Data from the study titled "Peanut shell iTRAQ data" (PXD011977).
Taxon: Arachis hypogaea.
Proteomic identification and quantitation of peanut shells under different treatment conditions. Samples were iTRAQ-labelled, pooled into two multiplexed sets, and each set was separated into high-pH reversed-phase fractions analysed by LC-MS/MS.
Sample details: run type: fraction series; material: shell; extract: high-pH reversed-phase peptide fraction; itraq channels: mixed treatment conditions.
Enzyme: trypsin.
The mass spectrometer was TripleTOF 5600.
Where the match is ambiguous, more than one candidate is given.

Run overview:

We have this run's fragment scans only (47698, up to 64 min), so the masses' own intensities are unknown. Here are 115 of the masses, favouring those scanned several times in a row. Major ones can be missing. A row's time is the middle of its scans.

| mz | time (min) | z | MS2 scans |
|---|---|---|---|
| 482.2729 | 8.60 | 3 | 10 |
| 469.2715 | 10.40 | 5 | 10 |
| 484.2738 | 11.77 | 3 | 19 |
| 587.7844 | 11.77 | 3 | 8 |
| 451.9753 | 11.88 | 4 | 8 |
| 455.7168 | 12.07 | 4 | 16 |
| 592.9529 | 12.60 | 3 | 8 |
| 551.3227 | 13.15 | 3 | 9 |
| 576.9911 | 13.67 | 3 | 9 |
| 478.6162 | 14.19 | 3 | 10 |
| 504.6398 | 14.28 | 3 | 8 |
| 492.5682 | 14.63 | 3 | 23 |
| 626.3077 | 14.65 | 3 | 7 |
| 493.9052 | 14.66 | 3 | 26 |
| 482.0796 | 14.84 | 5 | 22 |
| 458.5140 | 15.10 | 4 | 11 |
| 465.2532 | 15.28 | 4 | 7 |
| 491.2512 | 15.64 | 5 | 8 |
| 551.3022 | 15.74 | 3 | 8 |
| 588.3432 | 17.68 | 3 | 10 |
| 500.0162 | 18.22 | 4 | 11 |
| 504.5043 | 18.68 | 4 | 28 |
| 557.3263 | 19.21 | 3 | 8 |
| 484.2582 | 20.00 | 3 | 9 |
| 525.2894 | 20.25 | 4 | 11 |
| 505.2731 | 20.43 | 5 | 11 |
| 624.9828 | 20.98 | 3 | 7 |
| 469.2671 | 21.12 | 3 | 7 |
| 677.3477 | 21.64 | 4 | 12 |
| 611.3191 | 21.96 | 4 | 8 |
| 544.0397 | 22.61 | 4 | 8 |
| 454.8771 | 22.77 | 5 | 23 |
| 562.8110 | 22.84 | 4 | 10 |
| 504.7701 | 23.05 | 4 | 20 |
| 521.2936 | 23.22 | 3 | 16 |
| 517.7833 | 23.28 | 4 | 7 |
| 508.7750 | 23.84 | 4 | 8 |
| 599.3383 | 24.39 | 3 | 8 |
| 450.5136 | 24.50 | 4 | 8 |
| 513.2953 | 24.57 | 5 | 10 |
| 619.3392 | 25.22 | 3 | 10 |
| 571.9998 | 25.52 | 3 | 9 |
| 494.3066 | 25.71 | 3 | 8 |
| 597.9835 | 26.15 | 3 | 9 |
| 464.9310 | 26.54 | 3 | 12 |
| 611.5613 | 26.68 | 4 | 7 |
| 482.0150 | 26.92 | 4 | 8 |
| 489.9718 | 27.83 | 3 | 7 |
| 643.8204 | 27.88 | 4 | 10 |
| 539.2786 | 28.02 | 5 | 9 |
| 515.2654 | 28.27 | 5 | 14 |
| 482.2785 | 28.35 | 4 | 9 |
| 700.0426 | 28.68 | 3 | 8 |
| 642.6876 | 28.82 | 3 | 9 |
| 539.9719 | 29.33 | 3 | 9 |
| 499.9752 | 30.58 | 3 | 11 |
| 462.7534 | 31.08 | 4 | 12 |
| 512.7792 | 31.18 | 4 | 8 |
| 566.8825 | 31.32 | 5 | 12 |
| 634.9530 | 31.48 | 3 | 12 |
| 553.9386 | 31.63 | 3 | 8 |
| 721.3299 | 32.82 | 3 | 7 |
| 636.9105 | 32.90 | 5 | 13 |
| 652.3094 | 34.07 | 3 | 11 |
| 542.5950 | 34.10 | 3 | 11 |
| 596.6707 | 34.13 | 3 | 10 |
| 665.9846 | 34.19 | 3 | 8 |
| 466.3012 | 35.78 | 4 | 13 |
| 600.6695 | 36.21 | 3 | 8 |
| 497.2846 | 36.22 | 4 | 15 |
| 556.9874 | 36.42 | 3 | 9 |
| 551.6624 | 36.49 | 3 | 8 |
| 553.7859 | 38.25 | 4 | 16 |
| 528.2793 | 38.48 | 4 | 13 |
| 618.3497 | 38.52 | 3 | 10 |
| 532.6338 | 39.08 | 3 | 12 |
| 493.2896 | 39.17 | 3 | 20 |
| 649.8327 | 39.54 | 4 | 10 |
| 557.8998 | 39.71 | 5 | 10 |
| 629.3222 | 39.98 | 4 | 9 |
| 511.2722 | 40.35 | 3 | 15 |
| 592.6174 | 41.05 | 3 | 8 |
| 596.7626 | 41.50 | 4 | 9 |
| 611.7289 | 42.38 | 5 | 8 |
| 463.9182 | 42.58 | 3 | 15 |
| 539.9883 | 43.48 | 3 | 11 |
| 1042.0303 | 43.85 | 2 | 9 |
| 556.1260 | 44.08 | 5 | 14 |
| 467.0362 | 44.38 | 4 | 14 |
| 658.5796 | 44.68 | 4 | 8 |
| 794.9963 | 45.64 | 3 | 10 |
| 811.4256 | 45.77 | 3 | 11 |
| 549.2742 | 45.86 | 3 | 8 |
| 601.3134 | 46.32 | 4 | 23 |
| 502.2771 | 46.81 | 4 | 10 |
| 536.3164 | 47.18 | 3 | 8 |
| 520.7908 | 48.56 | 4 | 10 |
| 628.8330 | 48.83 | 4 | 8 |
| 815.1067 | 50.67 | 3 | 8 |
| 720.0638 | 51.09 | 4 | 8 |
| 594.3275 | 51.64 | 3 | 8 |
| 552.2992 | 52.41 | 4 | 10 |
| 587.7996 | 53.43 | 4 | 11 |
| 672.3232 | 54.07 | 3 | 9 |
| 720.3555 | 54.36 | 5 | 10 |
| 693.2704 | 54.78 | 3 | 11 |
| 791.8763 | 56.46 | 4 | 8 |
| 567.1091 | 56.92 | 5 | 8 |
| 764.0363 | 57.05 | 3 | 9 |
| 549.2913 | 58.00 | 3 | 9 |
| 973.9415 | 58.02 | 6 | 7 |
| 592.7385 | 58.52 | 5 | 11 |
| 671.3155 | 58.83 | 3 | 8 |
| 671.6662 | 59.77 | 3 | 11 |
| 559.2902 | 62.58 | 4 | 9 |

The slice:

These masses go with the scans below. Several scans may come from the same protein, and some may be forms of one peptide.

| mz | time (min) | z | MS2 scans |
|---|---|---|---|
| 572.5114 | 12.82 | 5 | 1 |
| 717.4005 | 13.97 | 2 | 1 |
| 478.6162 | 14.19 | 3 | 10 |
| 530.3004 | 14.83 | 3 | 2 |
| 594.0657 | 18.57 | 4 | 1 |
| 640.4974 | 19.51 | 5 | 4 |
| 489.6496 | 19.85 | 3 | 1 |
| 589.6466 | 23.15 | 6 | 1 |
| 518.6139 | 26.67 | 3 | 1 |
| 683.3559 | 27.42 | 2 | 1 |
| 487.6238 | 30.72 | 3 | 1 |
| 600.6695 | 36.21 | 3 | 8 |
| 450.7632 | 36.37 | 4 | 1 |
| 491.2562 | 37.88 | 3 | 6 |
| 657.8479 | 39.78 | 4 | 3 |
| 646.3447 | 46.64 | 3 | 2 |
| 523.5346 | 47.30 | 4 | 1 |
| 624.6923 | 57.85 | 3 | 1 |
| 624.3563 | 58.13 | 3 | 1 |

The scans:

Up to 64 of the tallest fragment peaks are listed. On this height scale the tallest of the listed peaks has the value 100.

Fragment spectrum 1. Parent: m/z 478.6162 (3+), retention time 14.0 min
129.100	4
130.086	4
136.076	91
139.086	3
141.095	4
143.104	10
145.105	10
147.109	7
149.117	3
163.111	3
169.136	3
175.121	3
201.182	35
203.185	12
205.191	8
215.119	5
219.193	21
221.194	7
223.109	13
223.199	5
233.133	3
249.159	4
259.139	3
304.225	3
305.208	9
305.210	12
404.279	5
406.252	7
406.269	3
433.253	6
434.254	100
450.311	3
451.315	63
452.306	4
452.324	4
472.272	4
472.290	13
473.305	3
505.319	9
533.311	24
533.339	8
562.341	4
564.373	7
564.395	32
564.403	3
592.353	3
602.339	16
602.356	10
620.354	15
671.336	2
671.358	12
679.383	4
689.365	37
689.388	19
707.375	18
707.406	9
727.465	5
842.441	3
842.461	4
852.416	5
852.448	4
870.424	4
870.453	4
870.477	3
Leading candidate: [iTRAQ8plex]-TVGFC[Carbamidomethyl]IK[iTRAQ8plex] picked at isotope +1 (prob. 0.80)
Peak assignments: 305.208 intact tag, 406.252 b1, 451.315 y1, 452.324 y1 M+1, 472.272 parent-H2O+++, 505.319 b2, 562.341 b3, 564.403 y2, 707.406 y3-NH3

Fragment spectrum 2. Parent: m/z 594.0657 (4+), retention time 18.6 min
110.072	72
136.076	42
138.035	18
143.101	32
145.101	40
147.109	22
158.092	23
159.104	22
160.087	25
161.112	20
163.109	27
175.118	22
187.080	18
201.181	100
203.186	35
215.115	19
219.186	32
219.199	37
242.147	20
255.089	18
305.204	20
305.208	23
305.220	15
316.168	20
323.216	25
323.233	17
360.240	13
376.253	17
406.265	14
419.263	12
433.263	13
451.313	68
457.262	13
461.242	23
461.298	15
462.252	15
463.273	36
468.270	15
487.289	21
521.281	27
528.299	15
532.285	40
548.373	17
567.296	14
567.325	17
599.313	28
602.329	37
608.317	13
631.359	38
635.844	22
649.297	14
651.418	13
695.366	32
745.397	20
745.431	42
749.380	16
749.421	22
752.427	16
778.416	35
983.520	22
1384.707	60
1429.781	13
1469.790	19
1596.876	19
Leading candidate: [iTRAQ8plex]-ASPAGGPAAAAVADAAASGGPK[iTRAQ8plex] (prob. 0.90)
Peak assignments: 305.208 intact tag, 376.253 b1, 451.313 y1, 463.273 b2, 548.373 y2, 631.359 b4, 695.366 y13++, 745.431 b6, 749.421 y5

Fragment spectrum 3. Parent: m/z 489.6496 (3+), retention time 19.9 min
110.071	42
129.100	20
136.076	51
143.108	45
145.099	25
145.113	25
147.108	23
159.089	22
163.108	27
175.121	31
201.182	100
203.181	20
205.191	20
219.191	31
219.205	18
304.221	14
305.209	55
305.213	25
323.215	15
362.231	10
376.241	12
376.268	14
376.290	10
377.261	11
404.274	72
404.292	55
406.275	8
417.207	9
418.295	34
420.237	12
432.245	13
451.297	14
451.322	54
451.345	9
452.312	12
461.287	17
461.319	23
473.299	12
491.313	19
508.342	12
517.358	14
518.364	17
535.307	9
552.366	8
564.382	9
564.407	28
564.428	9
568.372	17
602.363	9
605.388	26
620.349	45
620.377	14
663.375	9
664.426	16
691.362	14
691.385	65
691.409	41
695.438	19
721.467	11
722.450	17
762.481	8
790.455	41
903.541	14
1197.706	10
Leading candidate: [iTRAQ8plex]-VSEAVILK[iTRAQ8plex] (prob. 0.99)
Peak assignments: 305.209 intact tag, 376.290 a1, 404.274 b1, 451.322 y1, 473.299 b2-H2O, 491.313 b2, 564.407 y2, 602.363 b3-H2O, 620.349 b3, 691.385 b4, 790.455 b5, 903.541 b6

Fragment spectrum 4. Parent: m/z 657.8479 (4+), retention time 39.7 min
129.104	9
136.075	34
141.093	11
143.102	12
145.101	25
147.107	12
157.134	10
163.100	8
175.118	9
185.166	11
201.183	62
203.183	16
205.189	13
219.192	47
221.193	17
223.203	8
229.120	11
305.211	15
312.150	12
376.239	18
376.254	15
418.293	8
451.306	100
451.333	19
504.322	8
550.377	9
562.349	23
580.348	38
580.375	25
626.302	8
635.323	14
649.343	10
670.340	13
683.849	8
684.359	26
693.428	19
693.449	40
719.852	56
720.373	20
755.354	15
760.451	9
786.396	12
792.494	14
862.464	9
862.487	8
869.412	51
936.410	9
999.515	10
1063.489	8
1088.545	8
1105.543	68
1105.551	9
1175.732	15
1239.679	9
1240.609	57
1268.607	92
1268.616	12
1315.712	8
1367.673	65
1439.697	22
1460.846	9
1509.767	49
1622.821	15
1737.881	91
Leading candidate: [iTRAQ8plex]-AQSRDENYVAALDVVLEK[iTRAQ8plex] (prob. 0.99)
Peak assignments: 136.075 imm Y, 229.120 LD internal, 305.211 intact tag, 376.254 b1, 451.306 y1, 504.322 b2, 562.349 y2-H2O, 580.348 y2, 626.302 b8-NH3++, 684.359 b9++, 693.449 y3, 719.852 b10++, 755.354 b11++, 792.494 y4, 862.464 b5, 869.412 b13++, 1088.545 b7-NH3, 1105.551 b7, 1240.609 a8, 1268.616 b8, 1367.673 b9, 1509.767 b11, 1622.821 b12, 1737.881 b13

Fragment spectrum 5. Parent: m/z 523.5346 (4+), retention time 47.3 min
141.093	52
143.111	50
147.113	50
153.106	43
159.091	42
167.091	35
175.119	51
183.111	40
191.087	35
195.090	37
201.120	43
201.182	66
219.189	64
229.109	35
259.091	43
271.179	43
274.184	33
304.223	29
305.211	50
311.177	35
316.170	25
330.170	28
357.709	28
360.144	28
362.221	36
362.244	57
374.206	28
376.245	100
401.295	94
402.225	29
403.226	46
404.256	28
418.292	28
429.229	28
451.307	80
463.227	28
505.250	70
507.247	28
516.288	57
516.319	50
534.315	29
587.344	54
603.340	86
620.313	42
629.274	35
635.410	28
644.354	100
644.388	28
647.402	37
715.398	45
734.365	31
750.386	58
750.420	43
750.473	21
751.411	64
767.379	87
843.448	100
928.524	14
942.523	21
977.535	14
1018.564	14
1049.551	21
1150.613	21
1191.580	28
Leading candidate: [iTRAQ8plex]-GPGAGAQVTAGGIFSDILR (prob. 0.99)
Peak assignments: 175.119 y1, 271.179 y2-NH3, 305.211 intact tag, 362.244 b1, 401.295 y3, 429.229 SDIL internal, 516.288 y10-NH3++, 516.319 b3, 587.344 b4, 603.340 y5, 644.354 b5, 715.398 b6, 750.420 y6, 843.448 b7, 942.523 b8, 977.535 y9

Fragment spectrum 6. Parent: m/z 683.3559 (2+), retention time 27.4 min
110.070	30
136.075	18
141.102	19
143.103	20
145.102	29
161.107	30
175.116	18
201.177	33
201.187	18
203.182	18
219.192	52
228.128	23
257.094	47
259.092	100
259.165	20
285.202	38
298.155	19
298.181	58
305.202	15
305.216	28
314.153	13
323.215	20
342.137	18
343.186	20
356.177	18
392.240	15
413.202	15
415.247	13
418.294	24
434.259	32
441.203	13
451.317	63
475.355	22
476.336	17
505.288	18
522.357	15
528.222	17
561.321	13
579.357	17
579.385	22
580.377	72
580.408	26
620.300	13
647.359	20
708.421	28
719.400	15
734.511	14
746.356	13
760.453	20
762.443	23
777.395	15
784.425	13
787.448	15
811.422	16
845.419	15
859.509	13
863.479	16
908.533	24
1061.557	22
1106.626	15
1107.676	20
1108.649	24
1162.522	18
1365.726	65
Leading candidate: no confident match

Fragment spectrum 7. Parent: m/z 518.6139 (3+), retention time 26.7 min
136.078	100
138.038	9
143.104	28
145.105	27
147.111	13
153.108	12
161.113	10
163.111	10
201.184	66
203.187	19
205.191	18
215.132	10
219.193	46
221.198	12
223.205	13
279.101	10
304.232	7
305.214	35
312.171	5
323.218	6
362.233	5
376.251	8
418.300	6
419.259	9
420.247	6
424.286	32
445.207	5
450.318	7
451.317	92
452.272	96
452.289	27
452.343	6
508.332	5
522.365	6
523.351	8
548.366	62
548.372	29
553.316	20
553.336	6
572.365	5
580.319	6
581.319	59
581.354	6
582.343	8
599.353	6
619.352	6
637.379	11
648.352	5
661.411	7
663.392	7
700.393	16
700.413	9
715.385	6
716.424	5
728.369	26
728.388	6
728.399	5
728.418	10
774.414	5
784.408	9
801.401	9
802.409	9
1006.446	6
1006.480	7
Leading candidate: [iTRAQ8plex]-FEFYDPK[iTRAQ8plex] (prob. 0.99)
Peak assignments: 136.078 imm Y, 305.214 intact tag, 424.286 a1, 451.317 y1, 452.289 b1, 548.372 y2, 553.336 a2, 581.319 b2, 663.392 y3, 700.393 a3, 728.388 b3, 1006.480 b5

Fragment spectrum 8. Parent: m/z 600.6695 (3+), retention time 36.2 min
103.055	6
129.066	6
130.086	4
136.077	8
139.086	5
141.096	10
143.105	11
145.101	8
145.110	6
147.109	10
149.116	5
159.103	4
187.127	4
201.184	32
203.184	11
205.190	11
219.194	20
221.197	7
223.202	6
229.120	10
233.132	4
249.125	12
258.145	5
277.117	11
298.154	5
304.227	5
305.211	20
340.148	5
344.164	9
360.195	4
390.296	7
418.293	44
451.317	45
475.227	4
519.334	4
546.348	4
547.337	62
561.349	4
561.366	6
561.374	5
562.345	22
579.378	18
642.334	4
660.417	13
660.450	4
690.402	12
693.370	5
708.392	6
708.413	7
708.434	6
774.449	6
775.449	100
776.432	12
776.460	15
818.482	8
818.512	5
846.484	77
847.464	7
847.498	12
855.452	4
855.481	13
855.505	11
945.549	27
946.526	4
Leading candidate: [iTRAQ8plex]-LELDAVFEQK[iTRAQ8plex] (prob. 0.99)
Peak assignments: 229.120 LD internal, 249.125 FE-CO internal, 277.117 FE internal, 305.211 intact tag, 390.296 a1, 418.293 b1, 451.317 y1, 519.334 a2, 547.337 b2, 561.366 y2-H2O, 562.345 y2-NH3, 579.378 y2, 660.417 b3, 690.402 y3-H2O, 708.413 y3, 775.449 b4, 776.460 b4 M+1, 818.482 a5, 846.484 b5, 847.498 b5 M+1, 855.481 y4, 945.549 b6

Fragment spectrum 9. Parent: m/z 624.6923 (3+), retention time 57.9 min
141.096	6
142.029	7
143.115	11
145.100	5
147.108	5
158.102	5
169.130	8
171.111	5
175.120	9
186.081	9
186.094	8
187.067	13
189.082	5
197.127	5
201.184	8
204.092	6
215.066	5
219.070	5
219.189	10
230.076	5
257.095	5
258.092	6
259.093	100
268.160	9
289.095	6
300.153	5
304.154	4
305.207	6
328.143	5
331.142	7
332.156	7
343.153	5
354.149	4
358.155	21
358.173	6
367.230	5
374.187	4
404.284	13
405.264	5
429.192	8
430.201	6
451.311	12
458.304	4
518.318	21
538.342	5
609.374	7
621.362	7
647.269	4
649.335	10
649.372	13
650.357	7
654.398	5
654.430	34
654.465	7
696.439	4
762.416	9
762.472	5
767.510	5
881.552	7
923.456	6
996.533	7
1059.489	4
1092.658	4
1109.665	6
Leading candidate: [iTRAQ8plex]-VNMILDNLPVAVLR picked at isotope +1 (prob. 0.98)
Peak assignments: 175.120 y1, 305.207 intact tag, 367.230 PVAV internal, 404.284 b1, 458.304 y4, 518.318 b2, 621.362 a3, 649.372 b3, 654.430 y6, 762.472 b4, 767.510 y7, 881.552 y8, 1092.658 y10-NH3, 1109.665 y10

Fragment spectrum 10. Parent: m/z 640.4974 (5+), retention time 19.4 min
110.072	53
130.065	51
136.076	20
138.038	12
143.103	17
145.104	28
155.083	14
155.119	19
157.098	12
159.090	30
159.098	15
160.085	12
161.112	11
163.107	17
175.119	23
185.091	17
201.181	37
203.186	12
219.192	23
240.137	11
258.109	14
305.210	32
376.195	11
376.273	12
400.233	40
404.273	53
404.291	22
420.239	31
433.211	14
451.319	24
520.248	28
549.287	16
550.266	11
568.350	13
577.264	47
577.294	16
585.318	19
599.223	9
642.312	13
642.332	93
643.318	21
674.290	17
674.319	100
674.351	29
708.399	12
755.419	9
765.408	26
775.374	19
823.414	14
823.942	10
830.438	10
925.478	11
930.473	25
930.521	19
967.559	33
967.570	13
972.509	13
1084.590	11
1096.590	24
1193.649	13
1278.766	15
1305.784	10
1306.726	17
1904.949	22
Leading candidate: [iTRAQ8plex]-DK[iTRAQ8plex]DEPLHSDMQWTTMTPGSGGGSR (prob. 0.99)
Peak assignments: 110.072 imm H, 159.090 imm W, 160.085 y3++, 175.119 y1, 305.210 intact tag, 376.195 y4, 420.239 b1, 433.211 y5, 520.248 y6, 549.287 b9+++, 577.264 y7, 674.319 y8, 775.374 y9, 823.414 b9++, 967.570 b3, 1096.590 b4, 1193.649 b5, 1306.726 b6, 1904.949 b11

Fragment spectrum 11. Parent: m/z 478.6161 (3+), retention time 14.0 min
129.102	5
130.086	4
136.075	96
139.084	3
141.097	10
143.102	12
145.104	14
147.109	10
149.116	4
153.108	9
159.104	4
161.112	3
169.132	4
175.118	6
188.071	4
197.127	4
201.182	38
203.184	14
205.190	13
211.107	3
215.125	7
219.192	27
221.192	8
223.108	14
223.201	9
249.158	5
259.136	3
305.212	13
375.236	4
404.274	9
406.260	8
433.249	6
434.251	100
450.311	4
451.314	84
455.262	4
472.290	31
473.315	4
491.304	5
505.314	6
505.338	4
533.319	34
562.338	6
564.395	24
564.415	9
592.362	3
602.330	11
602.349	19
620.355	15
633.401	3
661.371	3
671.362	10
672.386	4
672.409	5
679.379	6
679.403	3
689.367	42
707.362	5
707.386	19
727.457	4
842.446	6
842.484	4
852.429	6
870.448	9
Leading candidate: [iTRAQ8plex]-VSAAESIPVTR (prob. 0.60); else [iTRAQ8plex]-TVTRSLPSIR (prob. 0.30)
More than one sequence is compatible with the scan.
Peak assignments (best match): 175.118 y1, 259.136 y2-NH3, 305.212 intact tag, 375.236 y3, 404.274 b1, 455.262 y4-NH3, 472.290 y4, 473.315 b2-H2O, 491.304 b2, 562.338 b3, 633.401 b4, 672.409 y6
Apparently also in the isolation window: [iTRAQ8plex]-EVSSYLK[iTRAQ8plex] (3+, m/z 478.62): 451.314 y1, 533.319 b2, 564.395 y2, 620.355 b3, 707.386 b4, 727.457 y3, 870.448 b5

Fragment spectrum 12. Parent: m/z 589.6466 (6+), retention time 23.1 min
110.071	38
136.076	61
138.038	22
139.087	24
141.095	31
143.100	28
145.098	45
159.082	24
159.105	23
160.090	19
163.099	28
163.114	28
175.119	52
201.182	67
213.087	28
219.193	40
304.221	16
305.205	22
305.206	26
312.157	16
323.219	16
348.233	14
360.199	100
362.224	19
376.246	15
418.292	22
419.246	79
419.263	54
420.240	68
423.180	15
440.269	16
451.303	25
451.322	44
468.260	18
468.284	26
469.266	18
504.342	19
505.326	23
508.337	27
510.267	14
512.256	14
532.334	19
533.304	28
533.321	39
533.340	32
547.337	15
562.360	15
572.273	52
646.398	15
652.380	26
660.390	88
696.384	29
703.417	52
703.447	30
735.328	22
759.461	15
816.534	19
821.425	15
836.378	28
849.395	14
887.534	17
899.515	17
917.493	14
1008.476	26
Leading candidate: unidentified

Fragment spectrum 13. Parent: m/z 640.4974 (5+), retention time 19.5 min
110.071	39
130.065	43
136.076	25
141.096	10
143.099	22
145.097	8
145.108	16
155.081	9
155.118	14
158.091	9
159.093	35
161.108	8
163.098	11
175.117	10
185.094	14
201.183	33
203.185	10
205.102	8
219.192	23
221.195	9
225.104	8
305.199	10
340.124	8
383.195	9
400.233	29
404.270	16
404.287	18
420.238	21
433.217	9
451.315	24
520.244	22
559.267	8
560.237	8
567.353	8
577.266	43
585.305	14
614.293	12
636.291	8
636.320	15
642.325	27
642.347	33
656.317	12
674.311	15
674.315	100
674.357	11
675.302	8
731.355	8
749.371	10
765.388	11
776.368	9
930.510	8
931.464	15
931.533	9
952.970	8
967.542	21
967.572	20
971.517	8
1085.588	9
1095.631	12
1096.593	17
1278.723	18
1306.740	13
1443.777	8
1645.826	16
Same precursor as scan 10 and at about the same time. Shared peaks include scan 10's b3, b4, b6, y1, y5, y6, y7 and y8.
Leading candidate: [iTRAQ8plex]-DK[iTRAQ8plex]DEPLHSDMQWTTMTPGSGGGSR (prob. 0.99)
Peak assignments: 110.071 imm H, 158.091 y1-NH3, 159.093 imm W, 175.117 y1, 340.124 HSD internal, 420.238 b1, 433.217 y5, 520.244 y6, 559.267 y7-H2O, 560.237 y7-NH3, 577.266 y7, 656.317 y8-H2O, 674.315 y8, 731.355 b13+++, 952.970 b11++, 967.572 b3, 1096.593 b4, 1306.740 b6, 1443.777 b7, 1645.826 b9

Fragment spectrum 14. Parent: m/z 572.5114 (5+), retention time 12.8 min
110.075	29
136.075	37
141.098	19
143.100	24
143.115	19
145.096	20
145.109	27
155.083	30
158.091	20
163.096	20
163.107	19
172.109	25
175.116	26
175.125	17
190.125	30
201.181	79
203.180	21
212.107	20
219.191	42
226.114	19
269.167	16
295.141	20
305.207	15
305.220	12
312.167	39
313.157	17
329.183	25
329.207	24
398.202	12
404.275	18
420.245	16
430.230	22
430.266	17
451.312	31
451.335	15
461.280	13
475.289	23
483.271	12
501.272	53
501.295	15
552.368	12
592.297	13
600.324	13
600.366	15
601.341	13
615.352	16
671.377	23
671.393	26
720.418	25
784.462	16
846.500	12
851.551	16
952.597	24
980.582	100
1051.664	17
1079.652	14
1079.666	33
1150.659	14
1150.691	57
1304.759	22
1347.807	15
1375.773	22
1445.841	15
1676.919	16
Leading candidate: [iTRAQ8plex]-K[iTRAQ8plex]NEVAPGAAETPNPSLAVATPGR picked at isotope +3 (prob. 0.85); else [iTRAQ8plex]-K[iTRAQ8plex]NEVAPGAAETPN[Deamidated]PSLAVATPGR picked at isotope +2 (prob. 0.10)
Deamidation and a 13C precursor both add about 1 Da.
Peak assignments (best match): 158.091 y1-NH3, 175.116 y1, 226.114 APG internal, 305.207 intact tag, 312.167 y3-NH3, 329.183 y3, 430.230 y4, 483.271 y5-H2O, 501.272 y5, 600.324 y6, 615.352 b6-H2O++, 671.377 y7, 784.462 y8, 851.551 b2, 952.597 a3, 980.582 b3, 1051.664 a4, 1079.666 b4, 1150.691 b5, 1304.759 b7, 1347.807 a8, 1375.773 b8, 1676.919 b11

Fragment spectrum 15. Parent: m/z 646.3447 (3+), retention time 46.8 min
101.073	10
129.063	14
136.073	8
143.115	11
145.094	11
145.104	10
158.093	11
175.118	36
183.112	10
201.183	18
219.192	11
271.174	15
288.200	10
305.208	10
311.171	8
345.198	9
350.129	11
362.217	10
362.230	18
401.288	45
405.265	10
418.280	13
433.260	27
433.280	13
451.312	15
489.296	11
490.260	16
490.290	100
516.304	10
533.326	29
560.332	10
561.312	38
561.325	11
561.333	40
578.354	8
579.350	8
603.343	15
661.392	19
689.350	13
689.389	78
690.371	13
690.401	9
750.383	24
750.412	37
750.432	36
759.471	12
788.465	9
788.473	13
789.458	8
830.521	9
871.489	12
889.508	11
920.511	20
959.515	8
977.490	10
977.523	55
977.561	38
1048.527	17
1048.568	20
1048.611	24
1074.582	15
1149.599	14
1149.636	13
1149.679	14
Against scan 5, this peptide measures about 154.10 Da lighter. The peaks in common include scan 5's y1, y3, y5, y6 and y9. Moved by the same mass: scan 5's b3 to 362.230 (b1 here).
Leading candidate: [iTRAQ8plex]-GAGAQVTAGGIFSDILR (prob. 0.99)
Peak assignments: 101.073 imm Q, 129.063 AG internal, 158.093 y1-NH3, 175.118 y1, 271.174 y2-NH3, 288.200 y2, 305.208 intact tag, 350.129 FSD internal, 362.230 b1, 401.288 y3, 405.265 a2, 433.280 b2, 490.290 b3, 516.304 y4, 533.326 a4, 561.333 b4, 603.343 y5, 661.392 a5, 689.389 b5, 690.401 b5 M+1, 750.412 y6, 788.465 b6, 789.458 b6 M+1, 871.489 b7-H2O, 889.508 b7, 920.511 y8, 959.515 y9-H2O, 977.523 y9, 1048.568 y10, 1074.582 b10, 1149.636 y11

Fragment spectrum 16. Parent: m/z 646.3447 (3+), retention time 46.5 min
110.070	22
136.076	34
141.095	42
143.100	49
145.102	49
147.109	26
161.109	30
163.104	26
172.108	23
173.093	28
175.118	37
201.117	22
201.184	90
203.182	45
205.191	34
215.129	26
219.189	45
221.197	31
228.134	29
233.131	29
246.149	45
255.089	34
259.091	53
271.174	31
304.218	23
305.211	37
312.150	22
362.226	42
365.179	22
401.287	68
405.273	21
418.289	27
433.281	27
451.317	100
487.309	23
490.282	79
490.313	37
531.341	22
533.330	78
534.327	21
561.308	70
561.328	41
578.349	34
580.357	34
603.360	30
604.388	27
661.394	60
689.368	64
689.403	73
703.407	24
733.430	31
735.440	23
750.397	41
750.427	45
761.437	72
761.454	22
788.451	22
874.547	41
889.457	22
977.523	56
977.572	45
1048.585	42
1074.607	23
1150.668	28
The same precursor as scan 15 and at about the same time. The peaks in common include that scan's b4, b5, b6, y1, y3, y6, y9 and y10.
Leading candidate: [iTRAQ8plex]-GAGAQVTAGGIFSDILR (prob. 0.99)
Peak assignments: 175.118 y1, 228.134 GGI internal, 271.174 y2-NH3, 305.211 intact tag, 362.226 b1, 401.287 y3, 405.273 a2, 433.281 b2, 490.282 b3, 533.330 a4, 534.327 a4 M+1, 561.328 b4, 603.360 y5, 661.394 a5, 689.403 b5, 750.427 y6, 788.451 b6, 977.523 y9, 1048.585 y10, 1074.607 b10

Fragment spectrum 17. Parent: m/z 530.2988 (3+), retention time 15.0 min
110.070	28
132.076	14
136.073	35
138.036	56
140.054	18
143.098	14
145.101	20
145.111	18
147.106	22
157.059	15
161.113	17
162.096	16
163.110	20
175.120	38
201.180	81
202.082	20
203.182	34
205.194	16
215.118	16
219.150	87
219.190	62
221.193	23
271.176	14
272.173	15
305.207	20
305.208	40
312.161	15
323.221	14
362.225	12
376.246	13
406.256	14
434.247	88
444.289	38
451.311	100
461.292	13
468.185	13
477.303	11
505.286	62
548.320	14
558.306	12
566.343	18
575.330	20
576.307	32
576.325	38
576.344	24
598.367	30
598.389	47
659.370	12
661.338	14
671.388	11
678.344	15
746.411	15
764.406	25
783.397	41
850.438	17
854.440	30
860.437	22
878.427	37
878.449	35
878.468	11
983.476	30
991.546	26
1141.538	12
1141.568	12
Leading candidate: [iTRAQ8plex]-EAATSNIFK[iTRAQ8plex] (prob. 0.99)
Peak assignments: 305.208 intact tag, 406.256 a1, 434.247 b1, 451.311 y1, 477.303 a2, 505.286 b2, 548.320 a3, 558.306 b3-H2O, 576.325 b3, 598.389 y2, 659.370 b4-H2O, 746.411 b5-H2O, 764.406 b5, 860.437 b6-H2O, 878.449 b6, 991.546 b7

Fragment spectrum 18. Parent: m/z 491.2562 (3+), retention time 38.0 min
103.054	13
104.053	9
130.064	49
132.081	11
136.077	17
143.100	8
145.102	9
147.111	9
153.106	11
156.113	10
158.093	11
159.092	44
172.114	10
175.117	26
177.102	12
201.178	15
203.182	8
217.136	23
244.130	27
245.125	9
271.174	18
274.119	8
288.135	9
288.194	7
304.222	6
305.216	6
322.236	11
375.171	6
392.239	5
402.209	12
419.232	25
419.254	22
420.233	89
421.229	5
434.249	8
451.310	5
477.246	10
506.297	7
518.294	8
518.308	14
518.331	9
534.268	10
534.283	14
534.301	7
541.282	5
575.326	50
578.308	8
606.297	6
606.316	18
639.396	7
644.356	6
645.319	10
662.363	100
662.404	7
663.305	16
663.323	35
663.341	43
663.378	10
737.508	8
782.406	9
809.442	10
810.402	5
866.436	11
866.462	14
Leading candidate: [iTRAQ8plex]-DWGFSGVMLR (prob. 0.99)
Peak assignments: 104.053 imm M, 158.093 y1-NH3, 159.092 imm W, 175.117 y1, 244.130 SGV internal, 271.174 y2-NH3, 288.135 GVM internal, 288.194 y2, 305.216 intact tag, 375.171 SGVM internal, 392.239 a1, 402.209 y3-NH3, 419.254 y3, 420.233 b1, 421.229 b1 M+1, 518.308 y4, 575.326 y5, 578.308 a2, 606.316 b2, 644.356 y6-H2O, 645.319 b3-H2O, 662.363 y6, 663.341 b3, 782.406 a4, 809.442 y7, 810.402 b4, 866.462 y8

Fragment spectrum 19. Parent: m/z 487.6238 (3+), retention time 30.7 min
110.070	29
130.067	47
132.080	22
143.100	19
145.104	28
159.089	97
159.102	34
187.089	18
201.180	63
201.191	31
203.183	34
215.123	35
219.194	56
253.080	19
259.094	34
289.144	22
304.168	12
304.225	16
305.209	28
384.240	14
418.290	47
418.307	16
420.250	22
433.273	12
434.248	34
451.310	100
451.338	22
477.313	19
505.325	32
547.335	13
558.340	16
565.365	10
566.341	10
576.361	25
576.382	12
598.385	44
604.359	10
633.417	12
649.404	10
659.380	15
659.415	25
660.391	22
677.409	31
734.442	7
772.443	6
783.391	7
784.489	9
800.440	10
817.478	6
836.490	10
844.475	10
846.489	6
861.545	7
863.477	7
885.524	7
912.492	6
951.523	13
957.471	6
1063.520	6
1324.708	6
Leading candidate: [iTRAQ8plex]-LSATWFK[iTRAQ8plex] (prob. 0.99)
Peak assignments: 159.089 imm W, 305.209 intact tag, 418.290 b1, 434.248 y4-H2O++, 451.310 y1, 477.313 a2, 505.325 b2, 558.340 b3-H2O, 576.361 b3, 598.385 y2, 659.415 b4-H2O, 677.409 b4, 784.489 y3, 863.477 b5, 885.524 y4

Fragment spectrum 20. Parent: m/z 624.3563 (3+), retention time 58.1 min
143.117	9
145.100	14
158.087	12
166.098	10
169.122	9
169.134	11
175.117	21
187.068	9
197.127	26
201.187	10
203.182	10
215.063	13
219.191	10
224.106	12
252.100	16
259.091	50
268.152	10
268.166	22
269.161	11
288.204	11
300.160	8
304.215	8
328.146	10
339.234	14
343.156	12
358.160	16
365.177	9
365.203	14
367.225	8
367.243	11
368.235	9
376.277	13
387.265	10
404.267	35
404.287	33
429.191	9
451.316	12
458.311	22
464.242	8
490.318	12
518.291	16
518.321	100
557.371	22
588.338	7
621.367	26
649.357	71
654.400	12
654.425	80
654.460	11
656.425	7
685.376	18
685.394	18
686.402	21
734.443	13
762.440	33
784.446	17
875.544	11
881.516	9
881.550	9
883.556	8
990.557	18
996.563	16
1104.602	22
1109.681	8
Leading candidate: [iTRAQ8plex]-VNMILDNLPVAVLR (prob. 0.99)
Peak assignments: 158.087 y1-NH3, 169.134 PV-CO internal, 175.117 y1, 197.127 PV internal, 268.166 PVA internal, 288.204 y2, 343.156 LDN internal, 376.277 a1, 387.265 y3, 404.287 b1, 458.311 y4, 490.318 a2, 518.321 b2, 557.371 y5, 621.367 a3, 649.357 b3, 654.425 y6, 734.443 y13++, 762.440 b4, 875.544 b5, 881.550 y8, 990.557 b6, 996.563 y9, 1104.602 b7, 1109.681 y10

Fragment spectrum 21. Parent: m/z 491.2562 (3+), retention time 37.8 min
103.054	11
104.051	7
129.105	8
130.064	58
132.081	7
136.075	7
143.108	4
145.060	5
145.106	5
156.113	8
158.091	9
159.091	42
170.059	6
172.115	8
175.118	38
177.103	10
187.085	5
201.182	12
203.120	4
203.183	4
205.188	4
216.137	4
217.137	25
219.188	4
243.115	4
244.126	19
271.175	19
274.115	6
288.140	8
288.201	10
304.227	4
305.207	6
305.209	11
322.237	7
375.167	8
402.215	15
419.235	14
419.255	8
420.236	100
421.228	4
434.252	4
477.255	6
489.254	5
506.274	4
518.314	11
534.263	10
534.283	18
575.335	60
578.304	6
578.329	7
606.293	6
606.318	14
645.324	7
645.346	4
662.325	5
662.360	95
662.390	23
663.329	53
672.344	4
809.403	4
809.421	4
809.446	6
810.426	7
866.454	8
Same precursor as scan 18 and at about the same time. Shared peaks include scan 18's b3, y1, y2, y4, y5, y6, y7 and y8.
Leading candidate: [iTRAQ8plex]-DWGFSGVMLR (prob. 0.99)
Peak assignments: 104.051 imm M, 145.060 SG internal, 158.091 y1-NH3, 159.091 imm W, 175.118 y1, 244.126 SGV internal, 271.175 y2-NH3, 288.140 GVM internal, 288.201 y2, 305.209 intact tag, 375.167 SGVM internal, 402.215 y3-NH3, 419.235 y3, 420.236 b1, 518.314 y4, 575.335 y5, 578.329 a2, 606.318 b2, 645.324 b3-H2O, 645.346 y6-NH3, 662.360 y6, 663.329 b3, 809.446 y7, 810.426 b4, 866.454 y8

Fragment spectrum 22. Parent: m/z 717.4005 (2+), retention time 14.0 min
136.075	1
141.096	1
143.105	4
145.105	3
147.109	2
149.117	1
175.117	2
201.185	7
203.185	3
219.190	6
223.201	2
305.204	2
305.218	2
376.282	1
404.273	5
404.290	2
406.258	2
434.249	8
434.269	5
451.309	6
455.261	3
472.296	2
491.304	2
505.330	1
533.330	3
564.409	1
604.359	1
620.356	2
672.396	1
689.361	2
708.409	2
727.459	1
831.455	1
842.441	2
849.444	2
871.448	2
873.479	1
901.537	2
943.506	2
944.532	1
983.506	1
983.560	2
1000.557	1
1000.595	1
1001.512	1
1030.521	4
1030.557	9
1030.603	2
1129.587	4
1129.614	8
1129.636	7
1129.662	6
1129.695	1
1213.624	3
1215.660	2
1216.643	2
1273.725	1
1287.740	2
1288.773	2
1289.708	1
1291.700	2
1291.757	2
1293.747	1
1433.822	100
Leading candidate: [iTRAQ8plex]-VSAAESIPVTR (prob. 0.90)
Peak assignments: 175.117 y1, 305.204 intact tag, 376.282 a1, 404.273 b1, 455.261 y4-NH3, 472.296 y4, 491.304 b2, 672.396 y6, 708.409 parent-H2O++, 831.455 b6-H2O, 849.444 b6, 943.506 y9, 944.532 b7-H2O, 1030.557 y10, 1433.822 parent

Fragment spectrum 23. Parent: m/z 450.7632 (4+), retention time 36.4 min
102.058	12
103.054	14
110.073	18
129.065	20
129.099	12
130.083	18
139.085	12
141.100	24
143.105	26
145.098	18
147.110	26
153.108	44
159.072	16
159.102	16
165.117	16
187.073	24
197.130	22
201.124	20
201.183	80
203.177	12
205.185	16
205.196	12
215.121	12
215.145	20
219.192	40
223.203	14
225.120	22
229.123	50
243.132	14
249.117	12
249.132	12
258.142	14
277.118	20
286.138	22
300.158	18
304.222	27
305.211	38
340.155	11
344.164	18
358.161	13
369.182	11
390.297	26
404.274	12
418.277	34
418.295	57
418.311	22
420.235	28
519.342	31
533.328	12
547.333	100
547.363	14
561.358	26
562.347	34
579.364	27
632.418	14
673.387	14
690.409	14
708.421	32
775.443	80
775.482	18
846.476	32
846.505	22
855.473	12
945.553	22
Same neutral mass as scan 8, in a different charge state and at about the same time. Recurring here: scan 8's b1, b2, b4, b5, b6, y2, y3 and y4.
Leading candidate: [iTRAQ8plex]-LELDAVFEQK[iTRAQ8plex] (prob. 0.99)
Peak assignments: 286.138 DAV internal, 305.211 intact tag, 358.161 ELD internal, 390.297 a1, 418.295 b1, 519.342 a2, 547.333 b2, 561.358 y2-H2O, 562.347 y2-NH3, 579.364 y2, 632.418 a3, 690.409 y3-H2O, 708.421 y3, 775.443 b4, 846.476 b5, 855.473 y4, 945.553 b6

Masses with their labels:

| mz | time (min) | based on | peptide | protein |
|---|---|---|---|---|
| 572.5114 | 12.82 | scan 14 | [iTRAQ8plex]-K[iTRAQ8plex]NEVAPGAAETPNPSLAVATPGR picked at isotope +3 | H15 domain-containing protein (A0A444Z0V8) |
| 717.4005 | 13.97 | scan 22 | [iTRAQ8plex]-VSAAESIPVTR | Vesicle-fusing ATPase (A0A444ZWR3) |
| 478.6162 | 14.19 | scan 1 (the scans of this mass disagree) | [iTRAQ8plex]-TVGFC[Carbamidomethyl]IK[iTRAQ8plex] picked at isotope +1 (uncertain) | - |
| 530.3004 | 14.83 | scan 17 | [iTRAQ8plex]-EAATSNIFK[iTRAQ8plex] | Vesicle-fusing ATPase (A0A444ZWR3) |
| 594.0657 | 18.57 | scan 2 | [iTRAQ8plex]-ASPAGGPAAAAVADAAASGGPK[iTRAQ8plex] | H15 domain-containing protein (A0A444Z0V8) |
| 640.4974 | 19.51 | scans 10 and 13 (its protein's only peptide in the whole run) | [iTRAQ8plex]-DK[iTRAQ8plex]DEPLHSDMQWTTMTPGSGGGSR | CREG-like beta-barrel domain-containing protein (A0A445BQS4) (rests on one peptide) |
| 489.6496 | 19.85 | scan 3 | [iTRAQ8plex]-VSEAVILK[iTRAQ8plex] | ACT domain-containing protein (A0A445AAT5) |
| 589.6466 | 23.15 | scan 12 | unlabelled | - |
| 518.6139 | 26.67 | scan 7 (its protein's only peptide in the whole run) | [iTRAQ8plex]-FEFYDPK[iTRAQ8plex] | Glucose-1-phosphate adenylyltransferase (A0A445CBZ6) (rests on one peptide) |
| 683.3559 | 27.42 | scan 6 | unlabelled | - |
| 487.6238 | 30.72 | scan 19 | [iTRAQ8plex]-LSATWFK[iTRAQ8plex] | Beta-glucosidase (A0A445D443) |
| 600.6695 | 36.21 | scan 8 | [iTRAQ8plex]-LELDAVFEQK[iTRAQ8plex] | Band 7 domain-containing protein (A0A444X7Z1) |
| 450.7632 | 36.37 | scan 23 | [iTRAQ8plex]-LELDAVFEQK[iTRAQ8plex] | Band 7 domain-containing protein (A0A444X7Z1) |
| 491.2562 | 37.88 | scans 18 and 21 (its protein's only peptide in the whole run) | [iTRAQ8plex]-DWGFSGVMLR | nad7 (rests on one peptide) |
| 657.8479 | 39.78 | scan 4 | [iTRAQ8plex]-AQSRDENYVAALDVVLEK[iTRAQ8plex] | ACT domain-containing protein (A0A445AAT5) |
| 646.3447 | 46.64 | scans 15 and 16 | [iTRAQ8plex]-GAGAQVTAGGIFSDILR | ACT domain-containing protein (A0A445AAT5) |
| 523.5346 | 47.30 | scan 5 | [iTRAQ8plex]-GPGAGAQVTAGGIFSDILR | ACT domain-containing protein (A0A445AAT5) |
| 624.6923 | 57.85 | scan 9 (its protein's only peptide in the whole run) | [iTRAQ8plex]-VNMILDNLPVAVLR picked at isotope +1 | Transmembrane 9 superfamily member (A0A444XD67) (rests on one peptide) |
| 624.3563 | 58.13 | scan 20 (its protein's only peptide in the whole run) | [iTRAQ8plex]-VNMILDNLPVAVLR | Transmembrane 9 superfamily member (A0A444XD67) (rests on one peptide) |

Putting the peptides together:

- Scans 2 and 14: 2 peptides of H15 domain-containing protein (Ahy_B05g075290, A0A444Z0V8). These scans cover residues 210-232 and 252-273 of its 529 residues.
- Scans 3, 4, 5, 15 and 16: 4 peptides of ACT domain-containing protein (Ahy_B03g068763, A0A445AAT5). These scans cover residues 143-160, 341-348 and 905-923 of its 932 residues.
- Scans 17 and 22: 2 peptides of Vesicle-fusing ATPase (Ahy_B03g063224, A0A444ZWR3). These scans cover residues 90-100 and 207-215 of its 748 residues. Scan 11 may belong here too.